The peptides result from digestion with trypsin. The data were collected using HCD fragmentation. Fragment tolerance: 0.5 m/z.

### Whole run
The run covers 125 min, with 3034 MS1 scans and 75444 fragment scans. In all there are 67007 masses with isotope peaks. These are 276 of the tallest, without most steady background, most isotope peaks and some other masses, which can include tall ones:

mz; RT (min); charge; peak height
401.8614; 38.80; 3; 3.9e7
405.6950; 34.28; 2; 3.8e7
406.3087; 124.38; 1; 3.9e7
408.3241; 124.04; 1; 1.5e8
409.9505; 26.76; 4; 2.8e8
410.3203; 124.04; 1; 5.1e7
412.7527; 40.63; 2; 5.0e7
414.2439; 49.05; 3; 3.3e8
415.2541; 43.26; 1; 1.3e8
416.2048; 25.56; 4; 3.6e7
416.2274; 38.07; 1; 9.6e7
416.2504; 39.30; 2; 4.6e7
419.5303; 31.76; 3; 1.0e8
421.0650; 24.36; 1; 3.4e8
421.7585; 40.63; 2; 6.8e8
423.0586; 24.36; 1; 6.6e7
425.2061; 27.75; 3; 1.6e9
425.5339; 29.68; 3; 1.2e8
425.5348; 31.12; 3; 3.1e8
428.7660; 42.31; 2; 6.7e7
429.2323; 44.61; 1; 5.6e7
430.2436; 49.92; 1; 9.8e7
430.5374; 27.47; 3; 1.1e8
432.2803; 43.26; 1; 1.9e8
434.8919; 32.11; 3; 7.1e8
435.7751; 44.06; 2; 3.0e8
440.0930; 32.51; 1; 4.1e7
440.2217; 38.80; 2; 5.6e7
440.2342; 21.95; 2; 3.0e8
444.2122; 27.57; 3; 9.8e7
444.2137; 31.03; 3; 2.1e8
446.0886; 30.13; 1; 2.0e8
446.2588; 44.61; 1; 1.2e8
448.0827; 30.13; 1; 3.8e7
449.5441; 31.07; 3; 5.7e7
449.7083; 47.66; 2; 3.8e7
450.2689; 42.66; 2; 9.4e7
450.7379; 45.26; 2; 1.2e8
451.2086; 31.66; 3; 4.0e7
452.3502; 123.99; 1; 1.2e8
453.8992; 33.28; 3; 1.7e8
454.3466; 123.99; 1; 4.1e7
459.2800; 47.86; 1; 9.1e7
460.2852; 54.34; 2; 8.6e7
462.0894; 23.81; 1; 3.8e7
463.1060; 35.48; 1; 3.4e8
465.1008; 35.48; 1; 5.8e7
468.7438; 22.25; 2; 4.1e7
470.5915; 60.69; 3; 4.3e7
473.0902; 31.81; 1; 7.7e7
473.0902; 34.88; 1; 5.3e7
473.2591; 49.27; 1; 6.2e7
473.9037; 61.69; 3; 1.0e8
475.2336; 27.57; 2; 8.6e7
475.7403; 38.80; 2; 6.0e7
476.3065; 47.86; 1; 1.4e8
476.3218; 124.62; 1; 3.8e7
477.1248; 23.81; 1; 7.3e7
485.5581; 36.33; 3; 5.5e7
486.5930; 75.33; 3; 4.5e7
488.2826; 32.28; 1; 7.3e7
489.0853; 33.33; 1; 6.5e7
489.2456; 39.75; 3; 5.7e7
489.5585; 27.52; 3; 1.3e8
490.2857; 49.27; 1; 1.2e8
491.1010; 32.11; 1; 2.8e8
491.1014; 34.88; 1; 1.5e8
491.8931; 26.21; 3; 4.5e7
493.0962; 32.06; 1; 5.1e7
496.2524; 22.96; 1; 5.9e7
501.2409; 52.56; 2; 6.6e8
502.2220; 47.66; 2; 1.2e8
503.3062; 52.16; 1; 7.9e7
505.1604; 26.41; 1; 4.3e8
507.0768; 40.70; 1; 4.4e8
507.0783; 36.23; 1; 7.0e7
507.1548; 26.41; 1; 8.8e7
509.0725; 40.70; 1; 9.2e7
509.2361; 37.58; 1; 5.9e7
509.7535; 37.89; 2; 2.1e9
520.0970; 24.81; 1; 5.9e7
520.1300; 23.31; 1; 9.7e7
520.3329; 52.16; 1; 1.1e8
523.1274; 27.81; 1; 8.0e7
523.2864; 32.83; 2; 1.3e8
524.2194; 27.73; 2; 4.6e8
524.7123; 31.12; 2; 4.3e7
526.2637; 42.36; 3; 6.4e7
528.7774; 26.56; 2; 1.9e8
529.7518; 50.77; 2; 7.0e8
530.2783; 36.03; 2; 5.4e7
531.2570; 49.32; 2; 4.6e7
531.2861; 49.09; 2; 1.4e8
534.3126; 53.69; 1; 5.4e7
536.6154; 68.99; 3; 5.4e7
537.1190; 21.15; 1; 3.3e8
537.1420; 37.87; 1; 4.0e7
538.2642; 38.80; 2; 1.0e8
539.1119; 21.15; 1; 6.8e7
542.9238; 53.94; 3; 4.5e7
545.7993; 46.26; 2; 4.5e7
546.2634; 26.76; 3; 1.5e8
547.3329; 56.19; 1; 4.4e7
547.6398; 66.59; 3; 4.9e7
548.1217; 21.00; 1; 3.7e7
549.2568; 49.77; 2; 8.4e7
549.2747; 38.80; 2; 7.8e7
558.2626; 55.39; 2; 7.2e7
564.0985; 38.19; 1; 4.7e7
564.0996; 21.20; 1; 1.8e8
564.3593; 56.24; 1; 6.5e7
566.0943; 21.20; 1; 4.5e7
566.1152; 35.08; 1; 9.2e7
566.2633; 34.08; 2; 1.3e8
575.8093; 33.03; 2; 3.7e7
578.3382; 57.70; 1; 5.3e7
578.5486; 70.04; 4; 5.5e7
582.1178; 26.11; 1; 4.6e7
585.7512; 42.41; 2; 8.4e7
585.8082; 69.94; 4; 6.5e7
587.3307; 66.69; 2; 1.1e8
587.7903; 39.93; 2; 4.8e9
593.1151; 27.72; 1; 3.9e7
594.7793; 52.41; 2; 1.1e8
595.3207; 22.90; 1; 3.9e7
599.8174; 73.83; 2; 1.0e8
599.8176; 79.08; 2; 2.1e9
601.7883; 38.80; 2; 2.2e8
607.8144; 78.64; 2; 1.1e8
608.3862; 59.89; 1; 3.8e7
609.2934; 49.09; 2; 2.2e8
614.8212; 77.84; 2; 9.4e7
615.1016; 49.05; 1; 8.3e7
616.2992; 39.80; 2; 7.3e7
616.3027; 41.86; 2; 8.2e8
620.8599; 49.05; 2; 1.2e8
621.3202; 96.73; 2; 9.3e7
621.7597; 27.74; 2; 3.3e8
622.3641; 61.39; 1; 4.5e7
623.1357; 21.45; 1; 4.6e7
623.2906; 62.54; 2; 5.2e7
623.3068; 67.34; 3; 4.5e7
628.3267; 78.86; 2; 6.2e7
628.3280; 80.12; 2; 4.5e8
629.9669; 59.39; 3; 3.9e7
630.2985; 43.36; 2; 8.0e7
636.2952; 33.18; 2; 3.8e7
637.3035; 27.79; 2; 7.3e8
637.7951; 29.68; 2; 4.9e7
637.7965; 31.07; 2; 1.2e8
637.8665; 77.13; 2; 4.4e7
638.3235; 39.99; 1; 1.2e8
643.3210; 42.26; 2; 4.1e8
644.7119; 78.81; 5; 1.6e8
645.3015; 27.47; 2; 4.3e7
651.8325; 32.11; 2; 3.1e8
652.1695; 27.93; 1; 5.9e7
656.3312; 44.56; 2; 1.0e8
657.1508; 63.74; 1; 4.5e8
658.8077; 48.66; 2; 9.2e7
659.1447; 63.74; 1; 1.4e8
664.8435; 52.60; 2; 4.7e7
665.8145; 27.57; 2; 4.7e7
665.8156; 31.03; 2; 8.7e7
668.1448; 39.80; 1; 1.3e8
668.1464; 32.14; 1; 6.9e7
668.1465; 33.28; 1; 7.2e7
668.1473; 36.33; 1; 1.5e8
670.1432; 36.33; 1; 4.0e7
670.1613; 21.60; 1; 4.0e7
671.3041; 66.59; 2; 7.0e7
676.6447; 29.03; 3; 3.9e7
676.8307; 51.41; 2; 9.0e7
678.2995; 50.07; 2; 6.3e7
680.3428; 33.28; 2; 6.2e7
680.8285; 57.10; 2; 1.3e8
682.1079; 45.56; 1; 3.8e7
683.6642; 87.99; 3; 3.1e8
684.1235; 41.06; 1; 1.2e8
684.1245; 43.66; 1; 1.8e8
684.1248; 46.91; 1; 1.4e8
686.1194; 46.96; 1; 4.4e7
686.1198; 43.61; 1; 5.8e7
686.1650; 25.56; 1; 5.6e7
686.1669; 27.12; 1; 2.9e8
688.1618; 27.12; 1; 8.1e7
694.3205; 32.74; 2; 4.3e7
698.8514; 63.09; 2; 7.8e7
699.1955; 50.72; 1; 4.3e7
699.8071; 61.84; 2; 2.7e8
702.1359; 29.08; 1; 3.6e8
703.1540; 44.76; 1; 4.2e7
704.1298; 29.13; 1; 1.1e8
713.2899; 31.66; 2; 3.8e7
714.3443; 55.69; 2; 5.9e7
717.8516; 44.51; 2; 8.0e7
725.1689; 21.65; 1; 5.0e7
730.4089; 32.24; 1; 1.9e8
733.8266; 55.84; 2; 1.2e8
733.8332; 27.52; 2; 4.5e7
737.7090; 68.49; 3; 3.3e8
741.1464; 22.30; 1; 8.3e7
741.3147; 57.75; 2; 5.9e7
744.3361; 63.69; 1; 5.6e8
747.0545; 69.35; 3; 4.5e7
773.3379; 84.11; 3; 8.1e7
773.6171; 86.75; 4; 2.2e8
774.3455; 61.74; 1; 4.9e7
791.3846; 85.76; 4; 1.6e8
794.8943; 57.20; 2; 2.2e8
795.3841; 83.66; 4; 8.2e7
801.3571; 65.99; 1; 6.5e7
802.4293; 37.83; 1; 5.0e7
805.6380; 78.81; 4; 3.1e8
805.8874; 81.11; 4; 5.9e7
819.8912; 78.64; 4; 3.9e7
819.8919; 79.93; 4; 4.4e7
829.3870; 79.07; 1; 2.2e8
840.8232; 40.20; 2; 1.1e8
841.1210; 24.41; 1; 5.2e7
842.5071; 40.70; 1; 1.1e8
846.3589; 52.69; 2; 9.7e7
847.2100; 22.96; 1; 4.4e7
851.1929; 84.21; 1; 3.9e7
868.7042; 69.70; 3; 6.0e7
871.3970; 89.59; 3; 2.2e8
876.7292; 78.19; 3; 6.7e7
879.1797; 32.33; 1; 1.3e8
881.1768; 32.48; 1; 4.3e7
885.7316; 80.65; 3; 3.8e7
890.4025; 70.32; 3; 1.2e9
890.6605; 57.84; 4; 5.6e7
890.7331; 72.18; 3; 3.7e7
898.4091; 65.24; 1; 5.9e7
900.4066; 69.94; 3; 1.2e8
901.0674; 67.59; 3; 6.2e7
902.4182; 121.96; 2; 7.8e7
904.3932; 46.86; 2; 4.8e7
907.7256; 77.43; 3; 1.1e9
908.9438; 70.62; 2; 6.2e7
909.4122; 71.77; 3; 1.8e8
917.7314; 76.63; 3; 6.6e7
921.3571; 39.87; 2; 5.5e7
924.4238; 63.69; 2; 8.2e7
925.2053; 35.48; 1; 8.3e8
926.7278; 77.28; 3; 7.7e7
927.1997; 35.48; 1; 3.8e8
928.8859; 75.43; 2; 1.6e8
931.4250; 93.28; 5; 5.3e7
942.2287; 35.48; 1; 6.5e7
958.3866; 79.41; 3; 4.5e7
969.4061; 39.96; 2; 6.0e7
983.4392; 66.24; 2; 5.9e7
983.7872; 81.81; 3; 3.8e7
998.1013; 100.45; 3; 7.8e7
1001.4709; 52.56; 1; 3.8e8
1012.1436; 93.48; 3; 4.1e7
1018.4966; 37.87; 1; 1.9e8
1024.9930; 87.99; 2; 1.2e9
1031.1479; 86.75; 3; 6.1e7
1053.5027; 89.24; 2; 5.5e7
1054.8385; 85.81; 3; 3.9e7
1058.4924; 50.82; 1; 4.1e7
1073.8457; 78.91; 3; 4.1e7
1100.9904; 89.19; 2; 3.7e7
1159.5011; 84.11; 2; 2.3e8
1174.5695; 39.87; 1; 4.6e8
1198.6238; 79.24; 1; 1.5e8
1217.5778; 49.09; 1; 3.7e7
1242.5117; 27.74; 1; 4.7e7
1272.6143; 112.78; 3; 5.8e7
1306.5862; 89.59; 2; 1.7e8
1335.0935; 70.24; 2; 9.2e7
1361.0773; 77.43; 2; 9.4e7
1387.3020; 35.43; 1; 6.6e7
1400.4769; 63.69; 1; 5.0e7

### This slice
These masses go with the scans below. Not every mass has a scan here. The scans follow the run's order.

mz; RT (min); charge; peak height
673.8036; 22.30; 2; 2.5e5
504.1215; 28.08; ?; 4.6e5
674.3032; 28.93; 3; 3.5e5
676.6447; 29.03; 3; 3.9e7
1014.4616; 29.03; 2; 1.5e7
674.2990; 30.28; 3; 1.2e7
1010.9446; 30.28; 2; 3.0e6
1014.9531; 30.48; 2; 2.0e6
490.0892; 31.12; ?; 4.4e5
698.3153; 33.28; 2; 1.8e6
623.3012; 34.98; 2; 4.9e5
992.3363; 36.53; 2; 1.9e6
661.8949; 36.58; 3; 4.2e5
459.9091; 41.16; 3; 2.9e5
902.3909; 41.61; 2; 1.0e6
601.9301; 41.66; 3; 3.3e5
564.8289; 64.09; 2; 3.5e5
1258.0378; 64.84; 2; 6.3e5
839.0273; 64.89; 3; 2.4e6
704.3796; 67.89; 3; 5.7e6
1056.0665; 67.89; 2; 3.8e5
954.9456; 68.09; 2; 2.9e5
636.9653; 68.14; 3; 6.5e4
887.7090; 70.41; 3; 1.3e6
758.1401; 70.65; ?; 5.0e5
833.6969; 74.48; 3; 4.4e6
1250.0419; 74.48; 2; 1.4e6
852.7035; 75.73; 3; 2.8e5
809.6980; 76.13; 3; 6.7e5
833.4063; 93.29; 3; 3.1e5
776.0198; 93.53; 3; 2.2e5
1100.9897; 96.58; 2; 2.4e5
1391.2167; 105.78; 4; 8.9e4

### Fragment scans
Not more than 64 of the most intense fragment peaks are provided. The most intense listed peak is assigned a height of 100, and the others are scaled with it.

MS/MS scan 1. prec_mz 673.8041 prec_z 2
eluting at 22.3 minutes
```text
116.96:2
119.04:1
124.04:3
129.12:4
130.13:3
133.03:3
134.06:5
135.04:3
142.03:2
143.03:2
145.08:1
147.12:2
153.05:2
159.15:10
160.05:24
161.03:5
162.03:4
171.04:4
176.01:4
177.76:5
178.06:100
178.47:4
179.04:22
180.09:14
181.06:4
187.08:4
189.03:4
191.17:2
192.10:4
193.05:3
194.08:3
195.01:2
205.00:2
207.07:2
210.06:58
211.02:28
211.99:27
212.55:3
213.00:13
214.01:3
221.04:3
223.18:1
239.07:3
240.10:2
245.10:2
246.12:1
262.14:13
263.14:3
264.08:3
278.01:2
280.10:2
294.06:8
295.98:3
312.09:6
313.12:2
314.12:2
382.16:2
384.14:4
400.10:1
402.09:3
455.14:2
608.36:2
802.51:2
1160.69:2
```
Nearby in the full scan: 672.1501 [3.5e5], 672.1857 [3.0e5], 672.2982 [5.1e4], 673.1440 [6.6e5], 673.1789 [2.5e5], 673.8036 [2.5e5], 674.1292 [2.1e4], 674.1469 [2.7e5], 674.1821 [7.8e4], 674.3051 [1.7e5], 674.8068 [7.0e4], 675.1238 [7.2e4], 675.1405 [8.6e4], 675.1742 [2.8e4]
Peptide: none found

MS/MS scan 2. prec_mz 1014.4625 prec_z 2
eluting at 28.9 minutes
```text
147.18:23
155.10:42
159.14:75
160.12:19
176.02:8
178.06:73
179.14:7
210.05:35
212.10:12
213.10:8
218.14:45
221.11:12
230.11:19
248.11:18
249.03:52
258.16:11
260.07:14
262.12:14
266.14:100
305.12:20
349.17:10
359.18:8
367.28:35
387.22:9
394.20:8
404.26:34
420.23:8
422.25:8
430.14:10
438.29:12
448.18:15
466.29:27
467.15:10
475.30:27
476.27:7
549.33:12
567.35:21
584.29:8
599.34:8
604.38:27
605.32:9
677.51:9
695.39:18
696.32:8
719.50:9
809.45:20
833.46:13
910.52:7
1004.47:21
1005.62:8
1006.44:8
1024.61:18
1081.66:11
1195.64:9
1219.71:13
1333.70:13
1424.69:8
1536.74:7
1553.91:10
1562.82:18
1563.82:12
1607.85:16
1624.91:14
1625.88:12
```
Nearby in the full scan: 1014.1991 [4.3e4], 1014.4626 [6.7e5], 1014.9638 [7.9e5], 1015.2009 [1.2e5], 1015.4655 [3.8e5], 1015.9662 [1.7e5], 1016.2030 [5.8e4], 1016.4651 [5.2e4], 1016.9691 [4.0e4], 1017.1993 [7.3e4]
Peptide: HQTVTQNTNGNNDEAWAK [0.99]
Peak annotations:
147.18: y1
159.14: imm(W)
218.14: y2
248.11: b2-H2O
249.03: b2-NH3
266.14: b2
349.17: b3-H2O
367.28: b3
387.22: y3-NH3
404.26: y3
438.29: a4
448.18: b4-H2O
466.29: b4
467.15: b4 13C
475.30: y4
476.27: y4 13C
549.33: b5-H2O
567.35: b5
604.38: y5
605.32: y5 13C
677.51: b6-H2O
695.39: b6
696.32: b6 13C
719.50: y6
809.45: b7
833.46: y7
910.52: b8
1004.47: y9
1024.61: b9
1081.66: b10
1195.64: b11
1219.71: y11
1333.70: y12
1424.69: b13
1536.74: b14-NH3
1562.82: y14
1563.82: y14 13C

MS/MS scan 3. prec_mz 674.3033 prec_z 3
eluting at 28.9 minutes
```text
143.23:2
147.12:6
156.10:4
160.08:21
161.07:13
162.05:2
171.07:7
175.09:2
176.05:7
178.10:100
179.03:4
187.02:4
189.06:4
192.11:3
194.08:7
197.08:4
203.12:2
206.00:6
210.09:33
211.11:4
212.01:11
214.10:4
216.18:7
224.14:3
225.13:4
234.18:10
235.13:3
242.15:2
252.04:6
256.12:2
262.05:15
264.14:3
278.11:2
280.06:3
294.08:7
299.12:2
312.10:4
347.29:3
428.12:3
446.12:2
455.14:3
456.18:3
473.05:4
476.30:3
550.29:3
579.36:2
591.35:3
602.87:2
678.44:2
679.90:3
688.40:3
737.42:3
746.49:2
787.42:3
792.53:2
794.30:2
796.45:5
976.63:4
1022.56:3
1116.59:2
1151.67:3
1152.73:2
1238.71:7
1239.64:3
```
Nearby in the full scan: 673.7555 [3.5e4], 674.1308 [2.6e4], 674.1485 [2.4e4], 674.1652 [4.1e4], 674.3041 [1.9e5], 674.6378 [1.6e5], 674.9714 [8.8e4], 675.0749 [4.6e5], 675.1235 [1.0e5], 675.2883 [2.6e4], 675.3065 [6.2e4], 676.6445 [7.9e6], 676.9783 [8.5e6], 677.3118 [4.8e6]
Peptide: TSQLTDHSEETNSDELSK [0.99]
Peak annotations:
147.12: y1
171.07: b2-H2O
189.06: b2
234.18: y2
299.12: b3-H2O
347.29: y3
476.30: y4
591.35: y5
678.44: y6
688.40: y12 2+
792.53: y7
796.45: y14 2+
1022.56: y9
1151.67: y10
1152.73: y10 13C
1238.71: y11
1239.64: y11 13C

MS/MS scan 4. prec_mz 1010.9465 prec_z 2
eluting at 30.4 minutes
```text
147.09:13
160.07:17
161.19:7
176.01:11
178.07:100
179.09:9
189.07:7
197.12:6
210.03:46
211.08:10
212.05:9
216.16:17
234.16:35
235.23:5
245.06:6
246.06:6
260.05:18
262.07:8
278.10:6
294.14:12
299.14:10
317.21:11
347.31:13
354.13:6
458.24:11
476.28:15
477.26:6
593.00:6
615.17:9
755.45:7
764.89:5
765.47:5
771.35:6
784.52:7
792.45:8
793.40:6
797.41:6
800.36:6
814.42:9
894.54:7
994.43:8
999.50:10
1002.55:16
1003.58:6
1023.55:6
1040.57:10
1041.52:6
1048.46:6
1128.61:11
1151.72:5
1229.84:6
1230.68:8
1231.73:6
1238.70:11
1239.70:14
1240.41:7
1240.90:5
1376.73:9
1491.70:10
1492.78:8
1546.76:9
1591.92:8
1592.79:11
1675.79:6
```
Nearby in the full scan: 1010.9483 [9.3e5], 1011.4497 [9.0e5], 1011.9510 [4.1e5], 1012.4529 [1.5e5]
The same neutral mass as scan 3, at another charge, but 2 min later. Recurring here: that scan's b2, y1, y2, y3, y4, y7, y10 and y11.
Peptide: TSQLTDHSEETNSDELSK [0.99]
Peak annotations:
147.09: y1
189.07: b2
216.16: y2-H2O
234.16: y2
299.14: b3-H2O
317.21: b3
347.31: y3
458.24: y4-H2O
476.28: y4
477.26: y4 13C
755.45: a7
765.47: b7-H2O
792.45: y7
894.54: b16 2+
999.50: b9
1128.61: b10
1151.72: y10
1238.70: y11
1591.92: y14

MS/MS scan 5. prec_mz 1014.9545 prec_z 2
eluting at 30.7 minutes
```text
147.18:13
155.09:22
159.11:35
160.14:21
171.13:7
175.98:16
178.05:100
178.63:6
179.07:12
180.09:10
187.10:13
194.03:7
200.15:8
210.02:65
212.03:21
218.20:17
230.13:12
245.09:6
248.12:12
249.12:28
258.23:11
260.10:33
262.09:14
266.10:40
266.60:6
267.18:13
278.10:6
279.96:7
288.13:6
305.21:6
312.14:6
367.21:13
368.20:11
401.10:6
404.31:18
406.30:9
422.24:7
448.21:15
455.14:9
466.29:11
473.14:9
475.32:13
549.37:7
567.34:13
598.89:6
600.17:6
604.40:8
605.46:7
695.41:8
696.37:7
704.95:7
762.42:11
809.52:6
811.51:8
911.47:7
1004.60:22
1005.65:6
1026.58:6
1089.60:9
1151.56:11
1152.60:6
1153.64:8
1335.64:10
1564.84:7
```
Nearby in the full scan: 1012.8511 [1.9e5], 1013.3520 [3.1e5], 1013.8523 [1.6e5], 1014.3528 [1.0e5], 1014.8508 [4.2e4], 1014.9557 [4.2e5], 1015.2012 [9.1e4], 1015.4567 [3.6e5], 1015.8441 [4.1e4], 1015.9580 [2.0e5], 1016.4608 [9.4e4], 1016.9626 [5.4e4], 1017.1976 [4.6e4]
Compared with scan 2, this peptide measures about 0.98 Da heavier. Recurring here: scan 2's b6, b7, y1, y2, y3, y4, y5 and y9.
Peptide: HQTVTQNTN(deam)GNNDEAWAK [0.80]; or HQTVTQN(deam)TNGNNDEAWAK [0.05]; or HQTVTQ(deam)NTNGNNDEAWAK [0.05]
The fragments leave the site open.
Peak annotations (best match):
147.18: y1
159.11: imm(W)
200.15: y2-H2O
218.20: y2
248.12: b2-H2O
249.12: b2-NH3
266.10: b2
367.21: b3
404.31: y3
448.21: b4-H2O
466.29: b4
475.32: y4
549.37: b5-H2O
567.34: b5
598.89: b11 2+
604.40: y5
695.41: b6
809.52: b7
1004.60: y9
1005.65: y9 13C

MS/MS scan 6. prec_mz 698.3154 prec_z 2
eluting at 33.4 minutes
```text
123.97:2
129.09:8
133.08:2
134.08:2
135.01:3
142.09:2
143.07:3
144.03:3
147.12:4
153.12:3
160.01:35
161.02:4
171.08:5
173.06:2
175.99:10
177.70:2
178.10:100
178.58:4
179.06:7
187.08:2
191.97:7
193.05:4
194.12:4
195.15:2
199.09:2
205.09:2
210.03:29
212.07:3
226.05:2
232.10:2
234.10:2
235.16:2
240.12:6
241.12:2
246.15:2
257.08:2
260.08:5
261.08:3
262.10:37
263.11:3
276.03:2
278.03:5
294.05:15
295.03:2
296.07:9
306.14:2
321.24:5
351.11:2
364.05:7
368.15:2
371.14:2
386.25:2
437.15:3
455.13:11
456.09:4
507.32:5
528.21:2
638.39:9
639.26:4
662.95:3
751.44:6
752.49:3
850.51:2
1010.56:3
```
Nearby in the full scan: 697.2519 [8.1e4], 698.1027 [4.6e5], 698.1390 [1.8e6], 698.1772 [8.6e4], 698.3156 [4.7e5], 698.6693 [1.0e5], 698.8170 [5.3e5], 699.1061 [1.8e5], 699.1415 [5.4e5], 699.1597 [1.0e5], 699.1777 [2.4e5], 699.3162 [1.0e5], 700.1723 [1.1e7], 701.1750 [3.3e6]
Peptide: EQQC(cam)VIMGESSK [0.90]
Peak annotations:
129.09: y1-H2O
147.12: y1
234.10: y2
240.12: b2-H2O
321.24: y3
368.15: b3-H2O
386.25: b3
507.32: y5
528.21: b4-H2O
638.39: y6
639.26: y6 13C
751.44: y7
752.49: y7 13C
850.51: y8
1010.56: y9

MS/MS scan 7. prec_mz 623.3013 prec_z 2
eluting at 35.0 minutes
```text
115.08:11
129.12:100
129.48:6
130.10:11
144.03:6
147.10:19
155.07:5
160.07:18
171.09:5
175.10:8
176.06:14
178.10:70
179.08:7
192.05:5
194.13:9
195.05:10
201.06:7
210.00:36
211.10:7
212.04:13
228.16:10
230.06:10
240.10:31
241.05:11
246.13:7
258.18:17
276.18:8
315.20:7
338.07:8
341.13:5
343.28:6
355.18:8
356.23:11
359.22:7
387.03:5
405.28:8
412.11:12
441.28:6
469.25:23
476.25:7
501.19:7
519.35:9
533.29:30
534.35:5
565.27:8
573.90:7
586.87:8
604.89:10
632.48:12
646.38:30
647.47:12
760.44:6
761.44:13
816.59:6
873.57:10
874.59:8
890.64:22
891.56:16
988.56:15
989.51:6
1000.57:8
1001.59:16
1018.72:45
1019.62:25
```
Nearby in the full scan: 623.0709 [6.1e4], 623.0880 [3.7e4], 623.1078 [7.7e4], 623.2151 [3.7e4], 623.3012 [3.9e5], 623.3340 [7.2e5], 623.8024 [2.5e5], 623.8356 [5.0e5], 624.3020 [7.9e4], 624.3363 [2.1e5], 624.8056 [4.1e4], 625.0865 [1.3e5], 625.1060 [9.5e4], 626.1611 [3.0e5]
Peptide: EQDGGLIGAEEK [0.99]
Peak annotations:
129.12: y1-H2O
147.10: y1
230.06: a2
240.10: b2-H2O
258.18: b2
276.18: y2
355.18: b3-H2O
356.23: b3-NH3
405.28: y3
412.11: b4-H2O
469.25: b5-H2O
476.25: y4
533.29: y5
534.35: y5 13C
646.38: y6
647.47: y6 13C
816.59: y8
873.57: y9
988.56: y10
989.51: y10 13C

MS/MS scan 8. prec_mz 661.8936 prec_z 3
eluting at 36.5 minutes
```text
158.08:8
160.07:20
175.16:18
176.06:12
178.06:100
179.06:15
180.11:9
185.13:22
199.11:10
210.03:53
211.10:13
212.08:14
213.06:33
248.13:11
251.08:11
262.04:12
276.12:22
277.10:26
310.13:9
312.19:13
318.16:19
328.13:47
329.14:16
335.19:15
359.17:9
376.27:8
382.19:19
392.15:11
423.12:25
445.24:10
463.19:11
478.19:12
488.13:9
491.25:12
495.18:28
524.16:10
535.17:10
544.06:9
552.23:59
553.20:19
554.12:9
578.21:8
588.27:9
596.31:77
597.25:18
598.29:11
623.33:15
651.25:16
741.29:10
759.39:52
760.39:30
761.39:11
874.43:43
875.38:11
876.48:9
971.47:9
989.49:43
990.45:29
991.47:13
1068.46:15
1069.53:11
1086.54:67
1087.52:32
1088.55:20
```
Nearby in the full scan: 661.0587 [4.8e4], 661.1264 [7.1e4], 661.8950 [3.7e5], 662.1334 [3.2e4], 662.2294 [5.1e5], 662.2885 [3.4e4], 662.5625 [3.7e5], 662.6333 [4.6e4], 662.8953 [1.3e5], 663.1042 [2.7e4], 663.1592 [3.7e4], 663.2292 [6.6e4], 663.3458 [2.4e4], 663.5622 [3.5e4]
Peptide: C(cam)DM(ox)EVSC(cam)PDDYTC(cam)C(cam)R [0.99]
Peak annotations:
158.08: y1-NH3
175.16: y1
248.13: a2 or y3 2+
276.12: b2
318.16: y2-NH3
335.19: y2
423.12: b3
478.19: y3-NH3
495.18: y3 or y7 2+
544.06: y8 2+
552.23: b4
553.20: b4 13C
596.31: y4
597.25: y4 13C
623.33: a5
651.25: b5
759.39: y5
760.39: y5 13C
874.43: y6
875.38: y6 13C
989.49: y7
990.45: y7 13C
1086.54: y8
1087.52: y8 13C

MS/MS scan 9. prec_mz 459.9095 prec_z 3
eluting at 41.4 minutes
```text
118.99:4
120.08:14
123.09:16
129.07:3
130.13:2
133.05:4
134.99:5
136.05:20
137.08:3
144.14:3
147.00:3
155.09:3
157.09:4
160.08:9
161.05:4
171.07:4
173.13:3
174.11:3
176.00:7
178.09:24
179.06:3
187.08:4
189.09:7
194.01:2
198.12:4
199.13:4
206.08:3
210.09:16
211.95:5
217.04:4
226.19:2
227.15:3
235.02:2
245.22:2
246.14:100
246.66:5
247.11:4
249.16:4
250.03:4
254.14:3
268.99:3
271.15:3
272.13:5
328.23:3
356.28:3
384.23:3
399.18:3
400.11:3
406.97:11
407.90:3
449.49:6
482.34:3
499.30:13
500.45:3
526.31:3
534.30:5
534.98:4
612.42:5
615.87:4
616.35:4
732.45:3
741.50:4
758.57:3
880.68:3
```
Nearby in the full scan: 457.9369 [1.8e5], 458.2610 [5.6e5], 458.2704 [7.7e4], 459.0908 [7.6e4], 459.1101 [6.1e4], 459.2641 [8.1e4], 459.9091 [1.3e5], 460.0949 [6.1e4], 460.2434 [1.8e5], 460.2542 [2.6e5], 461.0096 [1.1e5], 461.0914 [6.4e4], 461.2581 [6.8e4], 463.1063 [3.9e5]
Peptide: RNLDIERPTYT [0.99]
Peak annotations:
120.08: y1
136.05: imm(Y)
271.15: b2
356.28: a3
499.30: b4
500.45: b4 13C
612.42: b5
741.50: b6

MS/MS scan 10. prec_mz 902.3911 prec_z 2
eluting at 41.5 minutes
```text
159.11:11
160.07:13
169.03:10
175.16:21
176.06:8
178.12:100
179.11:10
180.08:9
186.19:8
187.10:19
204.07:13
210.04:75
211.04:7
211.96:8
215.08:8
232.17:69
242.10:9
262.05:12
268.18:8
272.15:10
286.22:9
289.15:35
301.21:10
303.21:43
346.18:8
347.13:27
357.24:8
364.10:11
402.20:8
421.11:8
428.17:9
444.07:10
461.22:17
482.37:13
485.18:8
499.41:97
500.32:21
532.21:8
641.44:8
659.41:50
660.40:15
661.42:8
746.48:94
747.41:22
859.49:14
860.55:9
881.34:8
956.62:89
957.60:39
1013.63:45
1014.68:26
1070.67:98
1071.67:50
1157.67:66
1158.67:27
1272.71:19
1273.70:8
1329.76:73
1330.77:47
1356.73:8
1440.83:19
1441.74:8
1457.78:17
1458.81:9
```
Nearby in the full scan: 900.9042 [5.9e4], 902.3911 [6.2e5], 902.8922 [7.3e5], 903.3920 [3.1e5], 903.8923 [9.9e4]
Peptide: DAC(cam)QGDSGGPLSC(cam)PVAGR [0.99]
Peak annotations:
159.11: a2
169.03: b2-H2O
175.16: y1
187.10: b2
215.08: y2-NH3
232.17: y2
286.22: y3-NH3
303.21: y3
347.13: b3
402.20: y4
482.37: y5-NH3
499.41: y5
500.32: y5 13C
532.21: b5
641.44: y6-H2O
659.41: y6
660.40: y6 13C
746.48: y7
747.41: y7 13C
859.49: y8
860.55: y8 13C
956.62: y9
957.60: y9 13C
1013.63: y10
1014.68: y10 13C
1070.67: y11
1071.67: y11 13C
1157.67: y12
1158.67: y12 13C
1272.71: y13
1273.70: y13 13C
1329.76: y14
1330.77: y14 13C
1440.83: y15-NH3
1441.74: y15-NH3 13C
1457.78: y15
1458.81: y15 13C

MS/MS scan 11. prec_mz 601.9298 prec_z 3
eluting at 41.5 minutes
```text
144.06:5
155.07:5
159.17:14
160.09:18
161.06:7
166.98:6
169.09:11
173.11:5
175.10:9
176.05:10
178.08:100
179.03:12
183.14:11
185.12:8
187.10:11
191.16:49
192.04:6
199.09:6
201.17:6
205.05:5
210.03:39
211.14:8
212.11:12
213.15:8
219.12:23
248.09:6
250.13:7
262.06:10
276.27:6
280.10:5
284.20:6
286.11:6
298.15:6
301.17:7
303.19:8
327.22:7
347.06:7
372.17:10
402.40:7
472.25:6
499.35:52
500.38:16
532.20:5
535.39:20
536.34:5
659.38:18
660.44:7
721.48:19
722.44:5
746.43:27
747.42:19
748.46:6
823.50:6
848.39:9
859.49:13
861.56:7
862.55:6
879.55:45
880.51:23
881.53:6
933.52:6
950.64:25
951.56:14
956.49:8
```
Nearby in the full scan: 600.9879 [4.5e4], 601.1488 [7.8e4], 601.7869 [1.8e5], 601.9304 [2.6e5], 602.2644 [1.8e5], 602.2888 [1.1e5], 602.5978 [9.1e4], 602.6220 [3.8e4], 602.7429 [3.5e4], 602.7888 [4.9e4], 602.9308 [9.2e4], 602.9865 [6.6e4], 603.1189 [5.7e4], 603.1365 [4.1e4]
The same neutral mass as scan 10, at another charge and at about the same time. The peaks in common include that scan's y1, y3, y4, y5, y6, y7, y8 and y9.
Peptide: DAC(cam)QGDSGGPLSC(cam)PVAGR [0.99]
Peak annotations:
159.17: a2
169.09: b2-H2O
175.10: y1
187.10: b2
303.19: y3
347.06: b3
402.40: y4
499.35: y5
500.38: y5 13C
532.20: b5
659.38: y6
660.44: y6 13C
746.43: y7
848.39: b9
859.49: y8
956.49: y9

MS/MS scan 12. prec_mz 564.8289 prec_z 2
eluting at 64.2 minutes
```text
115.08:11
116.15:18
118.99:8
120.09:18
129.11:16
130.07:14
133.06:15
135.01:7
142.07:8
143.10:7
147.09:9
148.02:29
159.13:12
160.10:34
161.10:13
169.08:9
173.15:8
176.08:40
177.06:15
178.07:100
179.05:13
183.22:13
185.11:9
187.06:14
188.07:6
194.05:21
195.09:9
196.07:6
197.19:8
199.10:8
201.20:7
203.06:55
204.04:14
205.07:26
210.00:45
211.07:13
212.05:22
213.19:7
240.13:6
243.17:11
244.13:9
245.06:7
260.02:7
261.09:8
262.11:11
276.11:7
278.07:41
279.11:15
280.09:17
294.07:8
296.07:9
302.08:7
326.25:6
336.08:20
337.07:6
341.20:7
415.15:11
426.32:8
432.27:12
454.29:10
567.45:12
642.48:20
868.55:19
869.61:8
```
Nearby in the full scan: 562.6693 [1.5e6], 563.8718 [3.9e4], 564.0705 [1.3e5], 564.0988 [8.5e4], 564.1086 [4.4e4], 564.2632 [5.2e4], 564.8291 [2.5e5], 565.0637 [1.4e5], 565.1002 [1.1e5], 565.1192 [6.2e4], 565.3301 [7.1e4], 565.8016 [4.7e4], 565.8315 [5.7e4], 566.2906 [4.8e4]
Peptide: KLVIIEGDLE [0.80]
Peak annotations:
148.02: y1
243.17: y2-H2O
261.09: y2
341.20: b3
415.15: y4-H2O
426.32: a4
454.29: b4
567.45: b5
868.55: b8
869.61: b8 13C

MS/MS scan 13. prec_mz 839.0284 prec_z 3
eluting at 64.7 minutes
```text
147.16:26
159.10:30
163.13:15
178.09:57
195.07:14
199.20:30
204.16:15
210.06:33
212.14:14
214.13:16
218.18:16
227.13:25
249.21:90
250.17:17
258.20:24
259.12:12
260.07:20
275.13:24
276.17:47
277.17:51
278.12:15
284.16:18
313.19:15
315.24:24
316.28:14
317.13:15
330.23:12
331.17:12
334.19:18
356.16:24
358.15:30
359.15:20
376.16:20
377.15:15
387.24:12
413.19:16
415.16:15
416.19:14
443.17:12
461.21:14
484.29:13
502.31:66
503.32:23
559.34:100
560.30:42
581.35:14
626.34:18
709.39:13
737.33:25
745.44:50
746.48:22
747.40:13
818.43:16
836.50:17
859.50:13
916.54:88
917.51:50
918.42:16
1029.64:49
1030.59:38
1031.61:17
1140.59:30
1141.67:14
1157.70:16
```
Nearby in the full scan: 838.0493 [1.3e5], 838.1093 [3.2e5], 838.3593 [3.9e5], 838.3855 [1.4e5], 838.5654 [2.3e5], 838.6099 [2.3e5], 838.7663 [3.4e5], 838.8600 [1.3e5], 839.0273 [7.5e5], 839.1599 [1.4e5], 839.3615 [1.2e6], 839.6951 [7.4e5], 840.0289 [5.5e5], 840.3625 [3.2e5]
Peptide: FEGSGC(cam)VVC(cam)NTM(ox)QLGNWGPEEK [0.99]
Peak annotations:
147.16: y1
159.10: imm(W)
249.21: a2
258.20: y2-H2O
276.17: y2
277.17: b2
334.19: b3
387.24: y3-H2O
484.29: y4-H2O
502.31: y4
503.32: y4 13C
559.34: y5
560.30: y5 13C
709.39: a7
737.33: b7
745.44: y6
746.48: y6 13C
818.43: b8-H2O
836.50: b8
859.50: y7
916.54: y8
917.51: y8 13C
1029.64: y9
1030.59: y9 13C
1140.59: y10-NH3
1141.67: y10-NH3 13C
1157.70: y10

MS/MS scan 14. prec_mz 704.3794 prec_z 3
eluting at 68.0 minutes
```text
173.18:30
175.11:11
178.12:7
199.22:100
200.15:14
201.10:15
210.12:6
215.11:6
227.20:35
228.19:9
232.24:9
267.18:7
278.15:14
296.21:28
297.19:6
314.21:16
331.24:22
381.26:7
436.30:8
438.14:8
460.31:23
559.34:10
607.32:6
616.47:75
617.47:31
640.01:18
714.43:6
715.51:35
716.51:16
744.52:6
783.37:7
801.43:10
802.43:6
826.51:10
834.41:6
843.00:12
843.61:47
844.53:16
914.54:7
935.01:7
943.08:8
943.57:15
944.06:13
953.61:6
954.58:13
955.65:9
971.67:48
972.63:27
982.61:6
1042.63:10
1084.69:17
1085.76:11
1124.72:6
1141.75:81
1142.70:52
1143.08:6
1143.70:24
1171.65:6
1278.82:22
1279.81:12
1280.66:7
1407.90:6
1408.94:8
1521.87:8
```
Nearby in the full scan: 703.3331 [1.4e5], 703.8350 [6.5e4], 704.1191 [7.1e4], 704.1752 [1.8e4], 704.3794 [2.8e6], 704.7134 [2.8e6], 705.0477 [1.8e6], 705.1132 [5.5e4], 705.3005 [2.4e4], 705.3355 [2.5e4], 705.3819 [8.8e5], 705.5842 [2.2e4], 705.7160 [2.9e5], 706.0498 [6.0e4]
Peptide: LLSIYNEHGIQQVGVEVGR [0.99]
Peak annotations:
175.11: y1
199.22: a2
215.11: y2-NH3
227.20: b2
232.24: y2
314.21: b3
331.24: y3
460.31: y4
559.34: y5
616.47: y6
617.47: y6 13C
640.01: y12 2+
715.51: y7
716.51: y7 13C
826.51: b15 2+ or y8-NH3
843.00: y15 2+
843.61: y8
844.53: y8 13C
943.08: y17 2+
954.58: y9-NH3
955.65: y9-NH3 13C
971.67: y9
972.63: y9 13C
1084.69: y10
1085.76: y10 13C
1124.72: y11-NH3
1141.75: y11
1142.70: y11 13C
1278.82: y12
1279.81: y12 13C
1407.90: y13
1521.87: y14

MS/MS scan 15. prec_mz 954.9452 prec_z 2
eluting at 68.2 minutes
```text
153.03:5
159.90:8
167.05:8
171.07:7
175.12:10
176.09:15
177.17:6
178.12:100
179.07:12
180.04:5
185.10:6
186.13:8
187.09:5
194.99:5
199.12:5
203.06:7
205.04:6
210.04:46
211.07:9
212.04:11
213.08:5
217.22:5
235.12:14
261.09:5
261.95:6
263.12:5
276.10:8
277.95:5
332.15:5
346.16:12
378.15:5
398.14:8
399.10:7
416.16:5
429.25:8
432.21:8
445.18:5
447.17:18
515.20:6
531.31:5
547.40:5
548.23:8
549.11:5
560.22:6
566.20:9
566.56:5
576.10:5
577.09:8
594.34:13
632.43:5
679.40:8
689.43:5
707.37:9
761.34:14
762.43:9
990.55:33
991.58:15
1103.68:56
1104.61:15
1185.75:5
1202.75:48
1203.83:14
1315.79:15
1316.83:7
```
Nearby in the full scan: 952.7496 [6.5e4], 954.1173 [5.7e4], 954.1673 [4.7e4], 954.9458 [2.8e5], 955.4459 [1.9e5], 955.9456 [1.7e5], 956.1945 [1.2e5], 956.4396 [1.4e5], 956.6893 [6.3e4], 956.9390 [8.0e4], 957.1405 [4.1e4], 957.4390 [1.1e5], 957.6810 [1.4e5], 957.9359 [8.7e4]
Peptide: TDDDFIVLNDETVQER [0.99]
Peak annotations:
175.12: y1
199.12: b2-H2O
217.22: b2
332.15: b3
429.25: b4-H2O
432.21: y3
447.17: b4
531.31: y4
566.20: a5
576.10: b5-H2O
594.34: b5
632.43: y5
679.40: a6
689.43: b6-H2O
707.37: b6
761.34: y6
990.55: y8
991.58: y8 13C
1103.68: y9
1104.61: y9 13C
1185.75: y10-NH3
1202.75: y10
1203.83: y10 13C
1315.79: y11
1316.83: y11 13C

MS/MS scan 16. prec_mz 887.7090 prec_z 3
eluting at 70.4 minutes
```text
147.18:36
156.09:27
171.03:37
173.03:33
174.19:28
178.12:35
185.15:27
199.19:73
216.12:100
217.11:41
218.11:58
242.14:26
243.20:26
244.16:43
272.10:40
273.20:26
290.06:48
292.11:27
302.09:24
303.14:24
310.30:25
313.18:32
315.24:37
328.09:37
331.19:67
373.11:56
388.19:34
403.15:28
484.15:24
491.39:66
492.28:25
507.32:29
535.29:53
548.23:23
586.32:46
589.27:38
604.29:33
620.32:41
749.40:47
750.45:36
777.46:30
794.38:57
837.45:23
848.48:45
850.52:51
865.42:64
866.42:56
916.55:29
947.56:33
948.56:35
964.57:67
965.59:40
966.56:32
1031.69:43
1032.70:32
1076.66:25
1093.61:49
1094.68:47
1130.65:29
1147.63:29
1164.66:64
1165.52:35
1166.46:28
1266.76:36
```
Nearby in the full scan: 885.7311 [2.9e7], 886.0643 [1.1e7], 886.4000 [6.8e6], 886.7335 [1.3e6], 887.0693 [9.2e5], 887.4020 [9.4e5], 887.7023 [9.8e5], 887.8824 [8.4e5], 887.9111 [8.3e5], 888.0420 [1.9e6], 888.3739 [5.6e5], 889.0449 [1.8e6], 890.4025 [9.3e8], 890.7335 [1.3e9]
Peptide: (cam)-WSGFSDGAIEC(cam)ETAENTEEC(cam)IAK [0.85]
Peak annotations:
147.18: y1
216.12: a1
218.11: y2
244.16: b1
303.14: a2
331.19: y3 or b2
388.19: b3
491.39: y4
492.28: y4 13C
507.32: a4
535.29: b4
620.32: y5
749.40: y6
794.38: b7
837.45: a8
850.52: y7
865.42: b8
964.57: y8
965.59: y8 13C
1093.61: y9
1147.63: y10-NH3
1164.66: y10
1165.52: y10 13C

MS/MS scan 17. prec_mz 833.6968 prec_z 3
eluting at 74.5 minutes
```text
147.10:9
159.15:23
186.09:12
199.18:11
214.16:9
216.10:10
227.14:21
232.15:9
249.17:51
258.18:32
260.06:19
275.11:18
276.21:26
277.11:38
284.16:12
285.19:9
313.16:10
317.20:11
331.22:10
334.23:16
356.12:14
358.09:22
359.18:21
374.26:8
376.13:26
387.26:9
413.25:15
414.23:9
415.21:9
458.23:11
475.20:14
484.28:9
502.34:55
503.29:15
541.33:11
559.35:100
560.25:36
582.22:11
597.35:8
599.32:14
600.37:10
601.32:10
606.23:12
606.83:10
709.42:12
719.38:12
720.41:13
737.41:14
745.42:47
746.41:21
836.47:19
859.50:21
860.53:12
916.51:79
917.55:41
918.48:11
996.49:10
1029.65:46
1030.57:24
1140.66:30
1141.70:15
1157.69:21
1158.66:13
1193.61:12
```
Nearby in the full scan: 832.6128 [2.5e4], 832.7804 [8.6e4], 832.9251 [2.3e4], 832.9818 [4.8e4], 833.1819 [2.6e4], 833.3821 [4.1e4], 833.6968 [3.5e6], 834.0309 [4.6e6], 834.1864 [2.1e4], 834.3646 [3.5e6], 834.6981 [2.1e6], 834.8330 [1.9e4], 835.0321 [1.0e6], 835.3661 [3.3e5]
Compared with scan 13, the neutral mass is about 15.99 Da lighter. The peaks in common include that scan's y2, y4, y5, y6, y7, y8, y9 and y10.
Peptide: FEGSGC(cam)VVC(cam)NTMQLGNWGPEEK [0.99]
Peak annotations:
147.10: y1
159.15: imm(W)
249.17: a2
258.18: y2-H2O
276.21: y2
277.11: b2
334.23: b3
387.26: y3-H2O
484.28: y4-H2O
502.34: y4
503.29: y4 13C
541.33: y5-H2O
559.35: y5
560.25: y5 13C
597.35: b11-H2O 2+
606.23: b11 2+
709.42: a7
719.38: b7-H2O
737.41: b7
745.42: y6
746.41: y6 13C
836.47: b8
859.50: y7
860.53: y7 13C
916.51: y8
917.55: y8 13C
996.49: b9
1029.65: y9
1030.57: y9 13C
1140.66: y10-NH3
1141.70: y10-NH3 13C
1157.69: y10
1158.66: y10 13C

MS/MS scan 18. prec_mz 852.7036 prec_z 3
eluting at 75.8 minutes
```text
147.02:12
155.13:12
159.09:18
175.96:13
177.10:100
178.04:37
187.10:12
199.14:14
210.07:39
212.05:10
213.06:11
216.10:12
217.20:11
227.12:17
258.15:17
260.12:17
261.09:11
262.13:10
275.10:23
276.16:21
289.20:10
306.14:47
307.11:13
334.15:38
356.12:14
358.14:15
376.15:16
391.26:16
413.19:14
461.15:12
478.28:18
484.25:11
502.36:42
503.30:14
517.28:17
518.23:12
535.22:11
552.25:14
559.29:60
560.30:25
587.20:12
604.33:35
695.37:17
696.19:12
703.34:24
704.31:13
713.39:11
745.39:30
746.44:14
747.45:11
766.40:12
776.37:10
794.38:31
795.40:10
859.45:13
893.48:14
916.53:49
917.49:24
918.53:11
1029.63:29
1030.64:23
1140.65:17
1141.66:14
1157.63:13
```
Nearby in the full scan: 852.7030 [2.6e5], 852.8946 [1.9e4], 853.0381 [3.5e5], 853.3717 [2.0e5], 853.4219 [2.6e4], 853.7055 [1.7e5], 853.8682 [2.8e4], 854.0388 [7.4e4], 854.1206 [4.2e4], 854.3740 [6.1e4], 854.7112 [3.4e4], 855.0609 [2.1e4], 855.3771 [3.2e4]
Relative to scan 17, the neutral mass is about 57.02 Da heavier. The peaks in common include scan 17's y4, y5, y6, y7, y8, y9 and y10. Moved by the same mass: scan 17's b2 to 334.15, b3 to 391.26, b7 to 794.38, b8 to 893.48.
Peptide: (cam)-FEGSGC(cam)VVC(cam)NTMQLGNWGPEEK [0.70]
Peak annotations:
159.09: imm(W)
177.10: a1
306.14: a2
334.15: b2
391.26: b3
478.28: b4
502.36: y4
503.30: y4 13C
517.28: b5-H2O
535.22: b5
559.29: y5
560.30: y5 13C
695.37: b6 or y12 2+
745.39: y6
746.44: y6 13C
766.40: a7
776.37: b7-H2O
794.38: b7
795.40: b7 13C
859.45: y7
893.48: b8
916.53: y8
917.49: y8 13C
1029.63: y9
1030.64: y9 13C
1140.65: y10-NH3
1141.66: y10-NH3 13C
1157.63: y10

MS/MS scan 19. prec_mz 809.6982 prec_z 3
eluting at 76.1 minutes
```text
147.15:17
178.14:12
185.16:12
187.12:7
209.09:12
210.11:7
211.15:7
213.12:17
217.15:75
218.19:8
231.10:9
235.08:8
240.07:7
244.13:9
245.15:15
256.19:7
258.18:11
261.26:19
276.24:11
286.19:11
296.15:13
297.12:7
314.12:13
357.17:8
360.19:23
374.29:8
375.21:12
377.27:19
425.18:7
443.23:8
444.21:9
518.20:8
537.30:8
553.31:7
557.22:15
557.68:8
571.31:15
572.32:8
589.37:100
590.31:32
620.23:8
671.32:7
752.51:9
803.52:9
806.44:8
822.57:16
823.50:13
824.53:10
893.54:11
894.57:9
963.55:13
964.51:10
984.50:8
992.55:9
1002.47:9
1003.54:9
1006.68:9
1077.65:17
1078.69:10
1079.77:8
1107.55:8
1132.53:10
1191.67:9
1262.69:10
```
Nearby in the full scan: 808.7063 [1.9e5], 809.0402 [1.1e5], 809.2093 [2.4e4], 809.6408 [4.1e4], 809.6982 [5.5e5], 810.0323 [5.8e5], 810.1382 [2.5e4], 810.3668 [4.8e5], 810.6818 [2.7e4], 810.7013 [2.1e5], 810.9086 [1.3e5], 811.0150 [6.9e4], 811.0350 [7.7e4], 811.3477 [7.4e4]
Peptide: PFDGESFTFHADIC(cam)TLPDTEK [0.99]
Peak annotations:
147.15: y1
217.15: a2
245.15: b2
258.18: y2-H2O
276.24: y2
360.19: b3
377.27: y3
518.20: a5
571.31: y5-H2O
589.37: y5
590.31: y5 13C
671.32: y17 3+
803.52: y7
963.55: y8
964.51: y8 13C
1191.67: y10
1262.69: y11

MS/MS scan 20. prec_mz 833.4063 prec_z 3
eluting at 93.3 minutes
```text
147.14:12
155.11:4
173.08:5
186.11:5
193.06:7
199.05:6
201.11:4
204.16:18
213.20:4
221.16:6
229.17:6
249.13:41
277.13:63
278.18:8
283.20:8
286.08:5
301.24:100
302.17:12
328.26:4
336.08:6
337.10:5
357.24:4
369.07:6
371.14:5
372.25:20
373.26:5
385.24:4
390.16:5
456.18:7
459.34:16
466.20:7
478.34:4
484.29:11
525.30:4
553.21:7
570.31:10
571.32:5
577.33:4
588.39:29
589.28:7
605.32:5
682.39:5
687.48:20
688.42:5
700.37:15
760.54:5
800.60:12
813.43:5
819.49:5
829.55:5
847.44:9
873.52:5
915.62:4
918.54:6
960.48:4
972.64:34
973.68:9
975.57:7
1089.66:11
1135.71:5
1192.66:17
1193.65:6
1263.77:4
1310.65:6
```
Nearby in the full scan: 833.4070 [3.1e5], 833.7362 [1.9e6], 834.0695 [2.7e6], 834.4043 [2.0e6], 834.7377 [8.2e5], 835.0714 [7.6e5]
Peptide: FEIPTNGLSEFAGYGDLVESAPGK [0.99]
Peak annotations:
147.14: y1
204.16: y2
249.13: a2
277.13: b2
283.20: y3-H2O
301.24: y3
372.25: y4 or b3-H2O
390.16: b3
459.34: y5
570.31: b5-H2O or y6-H2O
588.39: y6 or b5
682.39: b13 2+
687.48: y7
688.42: y7 13C
800.60: y8
915.62: y9
972.64: y10
973.68: y10 13C
1135.71: y11
1192.66: y12
1193.65: y12 13C
1263.77: y13

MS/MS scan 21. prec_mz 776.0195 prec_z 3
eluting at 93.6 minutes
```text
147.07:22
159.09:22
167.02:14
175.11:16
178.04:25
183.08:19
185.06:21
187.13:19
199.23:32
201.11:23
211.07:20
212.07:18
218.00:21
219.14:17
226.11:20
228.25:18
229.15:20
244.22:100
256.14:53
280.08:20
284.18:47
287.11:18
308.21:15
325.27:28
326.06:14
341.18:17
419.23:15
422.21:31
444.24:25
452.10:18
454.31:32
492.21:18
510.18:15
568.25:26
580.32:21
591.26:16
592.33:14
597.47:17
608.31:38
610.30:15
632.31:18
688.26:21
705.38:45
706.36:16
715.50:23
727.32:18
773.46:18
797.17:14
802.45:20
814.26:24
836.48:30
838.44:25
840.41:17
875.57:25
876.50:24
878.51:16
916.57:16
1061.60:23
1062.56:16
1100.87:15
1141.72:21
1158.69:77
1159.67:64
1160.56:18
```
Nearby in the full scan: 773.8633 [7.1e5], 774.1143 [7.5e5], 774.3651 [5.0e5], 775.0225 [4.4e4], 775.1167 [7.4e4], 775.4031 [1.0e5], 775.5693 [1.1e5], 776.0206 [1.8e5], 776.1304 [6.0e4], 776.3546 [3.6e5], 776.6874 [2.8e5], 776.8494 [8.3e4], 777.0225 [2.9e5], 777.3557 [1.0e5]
Peptide: GC(cam)C(cam)FDSSVVGVPWC(cam)FNPLPK [0.99]
Peak annotations:
147.07: y1
159.09: imm(W)
244.22: y2
454.31: y4
568.25: y5
715.50: y6
727.32: b6
814.26: b7
875.57: y7
1061.60: y8
1062.56: y8 13C
1158.69: y9
1159.67: y9 13C

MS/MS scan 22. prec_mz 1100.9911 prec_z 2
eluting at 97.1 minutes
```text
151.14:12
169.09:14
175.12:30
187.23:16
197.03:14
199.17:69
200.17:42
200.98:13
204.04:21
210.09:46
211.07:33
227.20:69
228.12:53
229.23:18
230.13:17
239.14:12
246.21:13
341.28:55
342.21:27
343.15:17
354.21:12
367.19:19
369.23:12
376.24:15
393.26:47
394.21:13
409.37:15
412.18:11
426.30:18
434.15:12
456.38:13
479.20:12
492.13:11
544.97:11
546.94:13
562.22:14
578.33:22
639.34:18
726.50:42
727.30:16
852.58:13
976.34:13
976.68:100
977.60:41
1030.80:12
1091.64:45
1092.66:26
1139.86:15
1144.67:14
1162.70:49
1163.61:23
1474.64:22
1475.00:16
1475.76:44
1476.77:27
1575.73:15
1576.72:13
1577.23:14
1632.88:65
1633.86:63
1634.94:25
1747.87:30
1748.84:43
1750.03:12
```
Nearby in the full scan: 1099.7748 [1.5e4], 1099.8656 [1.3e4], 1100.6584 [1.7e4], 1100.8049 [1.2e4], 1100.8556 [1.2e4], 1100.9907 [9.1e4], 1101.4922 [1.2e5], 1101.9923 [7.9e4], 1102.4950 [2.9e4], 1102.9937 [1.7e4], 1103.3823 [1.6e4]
Peptide: not identified

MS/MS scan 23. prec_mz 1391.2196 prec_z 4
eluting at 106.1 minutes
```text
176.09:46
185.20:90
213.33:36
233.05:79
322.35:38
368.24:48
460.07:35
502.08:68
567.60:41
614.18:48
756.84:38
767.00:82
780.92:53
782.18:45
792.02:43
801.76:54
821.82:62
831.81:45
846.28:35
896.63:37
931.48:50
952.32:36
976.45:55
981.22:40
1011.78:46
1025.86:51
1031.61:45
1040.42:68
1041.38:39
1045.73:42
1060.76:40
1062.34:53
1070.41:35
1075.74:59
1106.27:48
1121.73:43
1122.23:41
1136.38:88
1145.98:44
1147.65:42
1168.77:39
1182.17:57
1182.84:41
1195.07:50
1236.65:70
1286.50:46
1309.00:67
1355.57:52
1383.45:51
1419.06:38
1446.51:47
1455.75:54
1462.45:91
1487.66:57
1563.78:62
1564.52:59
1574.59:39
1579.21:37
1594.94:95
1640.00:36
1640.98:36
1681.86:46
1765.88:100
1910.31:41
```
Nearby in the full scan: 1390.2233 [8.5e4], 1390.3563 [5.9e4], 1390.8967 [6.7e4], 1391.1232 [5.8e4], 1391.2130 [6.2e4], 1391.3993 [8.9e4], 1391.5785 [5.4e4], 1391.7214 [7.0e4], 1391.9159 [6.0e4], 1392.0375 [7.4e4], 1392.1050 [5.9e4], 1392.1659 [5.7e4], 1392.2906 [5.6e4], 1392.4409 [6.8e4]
Peptide: none found

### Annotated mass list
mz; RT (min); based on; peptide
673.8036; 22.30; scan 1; not assigned
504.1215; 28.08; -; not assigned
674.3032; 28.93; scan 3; TSQLTDHSEETNSDELSK
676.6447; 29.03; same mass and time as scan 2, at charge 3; HQTVTQNTNGNNDEAWAK
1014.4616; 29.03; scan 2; HQTVTQNTNGNNDEAWAK
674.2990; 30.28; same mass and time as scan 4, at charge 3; TSQLTDHSEETNSDELSK
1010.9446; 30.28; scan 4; TSQLTDHSEETNSDELSK
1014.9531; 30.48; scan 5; HQTVTQNTN(deam)GNNDEAWAK (site uncertain)
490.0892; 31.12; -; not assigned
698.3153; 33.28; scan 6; EQQC(cam)VIMGESSK
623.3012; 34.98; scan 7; EQDGGLIGAEEK
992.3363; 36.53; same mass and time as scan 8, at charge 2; C(cam)DM(ox)EVSC(cam)PDDYTC(cam)C(cam)R
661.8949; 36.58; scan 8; C(cam)DM(ox)EVSC(cam)PDDYTC(cam)C(cam)R
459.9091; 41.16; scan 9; RNLDIERPTYT
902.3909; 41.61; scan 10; DAC(cam)QGDSGGPLSC(cam)PVAGR
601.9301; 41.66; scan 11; DAC(cam)QGDSGGPLSC(cam)PVAGR
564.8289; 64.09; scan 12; KLVIIEGDLE (uncertain)
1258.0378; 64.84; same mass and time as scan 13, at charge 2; FEGSGC(cam)VVC(cam)NTM(ox)QLGNWGPEEK
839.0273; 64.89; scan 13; FEGSGC(cam)VVC(cam)NTM(ox)QLGNWGPEEK
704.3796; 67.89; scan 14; LLSIYNEHGIQQVGVEVGR
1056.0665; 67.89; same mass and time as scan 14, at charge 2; LLSIYNEHGIQQVGVEVGR
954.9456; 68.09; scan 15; TDDDFIVLNDETVQER
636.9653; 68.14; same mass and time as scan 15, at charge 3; TDDDFIVLNDETVQER
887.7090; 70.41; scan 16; (cam)-WSGFSDGAIEC(cam)ETAENTEEC(cam)IAK
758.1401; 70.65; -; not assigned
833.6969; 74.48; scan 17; FEGSGC(cam)VVC(cam)NTMQLGNWGPEEK
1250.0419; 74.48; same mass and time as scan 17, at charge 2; FEGSGC(cam)VVC(cam)NTMQLGNWGPEEK
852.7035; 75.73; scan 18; (cam)-FEGSGC(cam)VVC(cam)NTMQLGNWGPEEK (uncertain)
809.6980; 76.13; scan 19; PFDGESFTFHADIC(cam)TLPDTEK
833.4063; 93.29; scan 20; FEIPTNGLSEFAGYGDLVESAPGK
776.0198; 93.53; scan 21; GC(cam)C(cam)FDSSVVGVPWC(cam)FNPLPK
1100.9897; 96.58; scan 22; not assigned
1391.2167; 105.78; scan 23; not assigned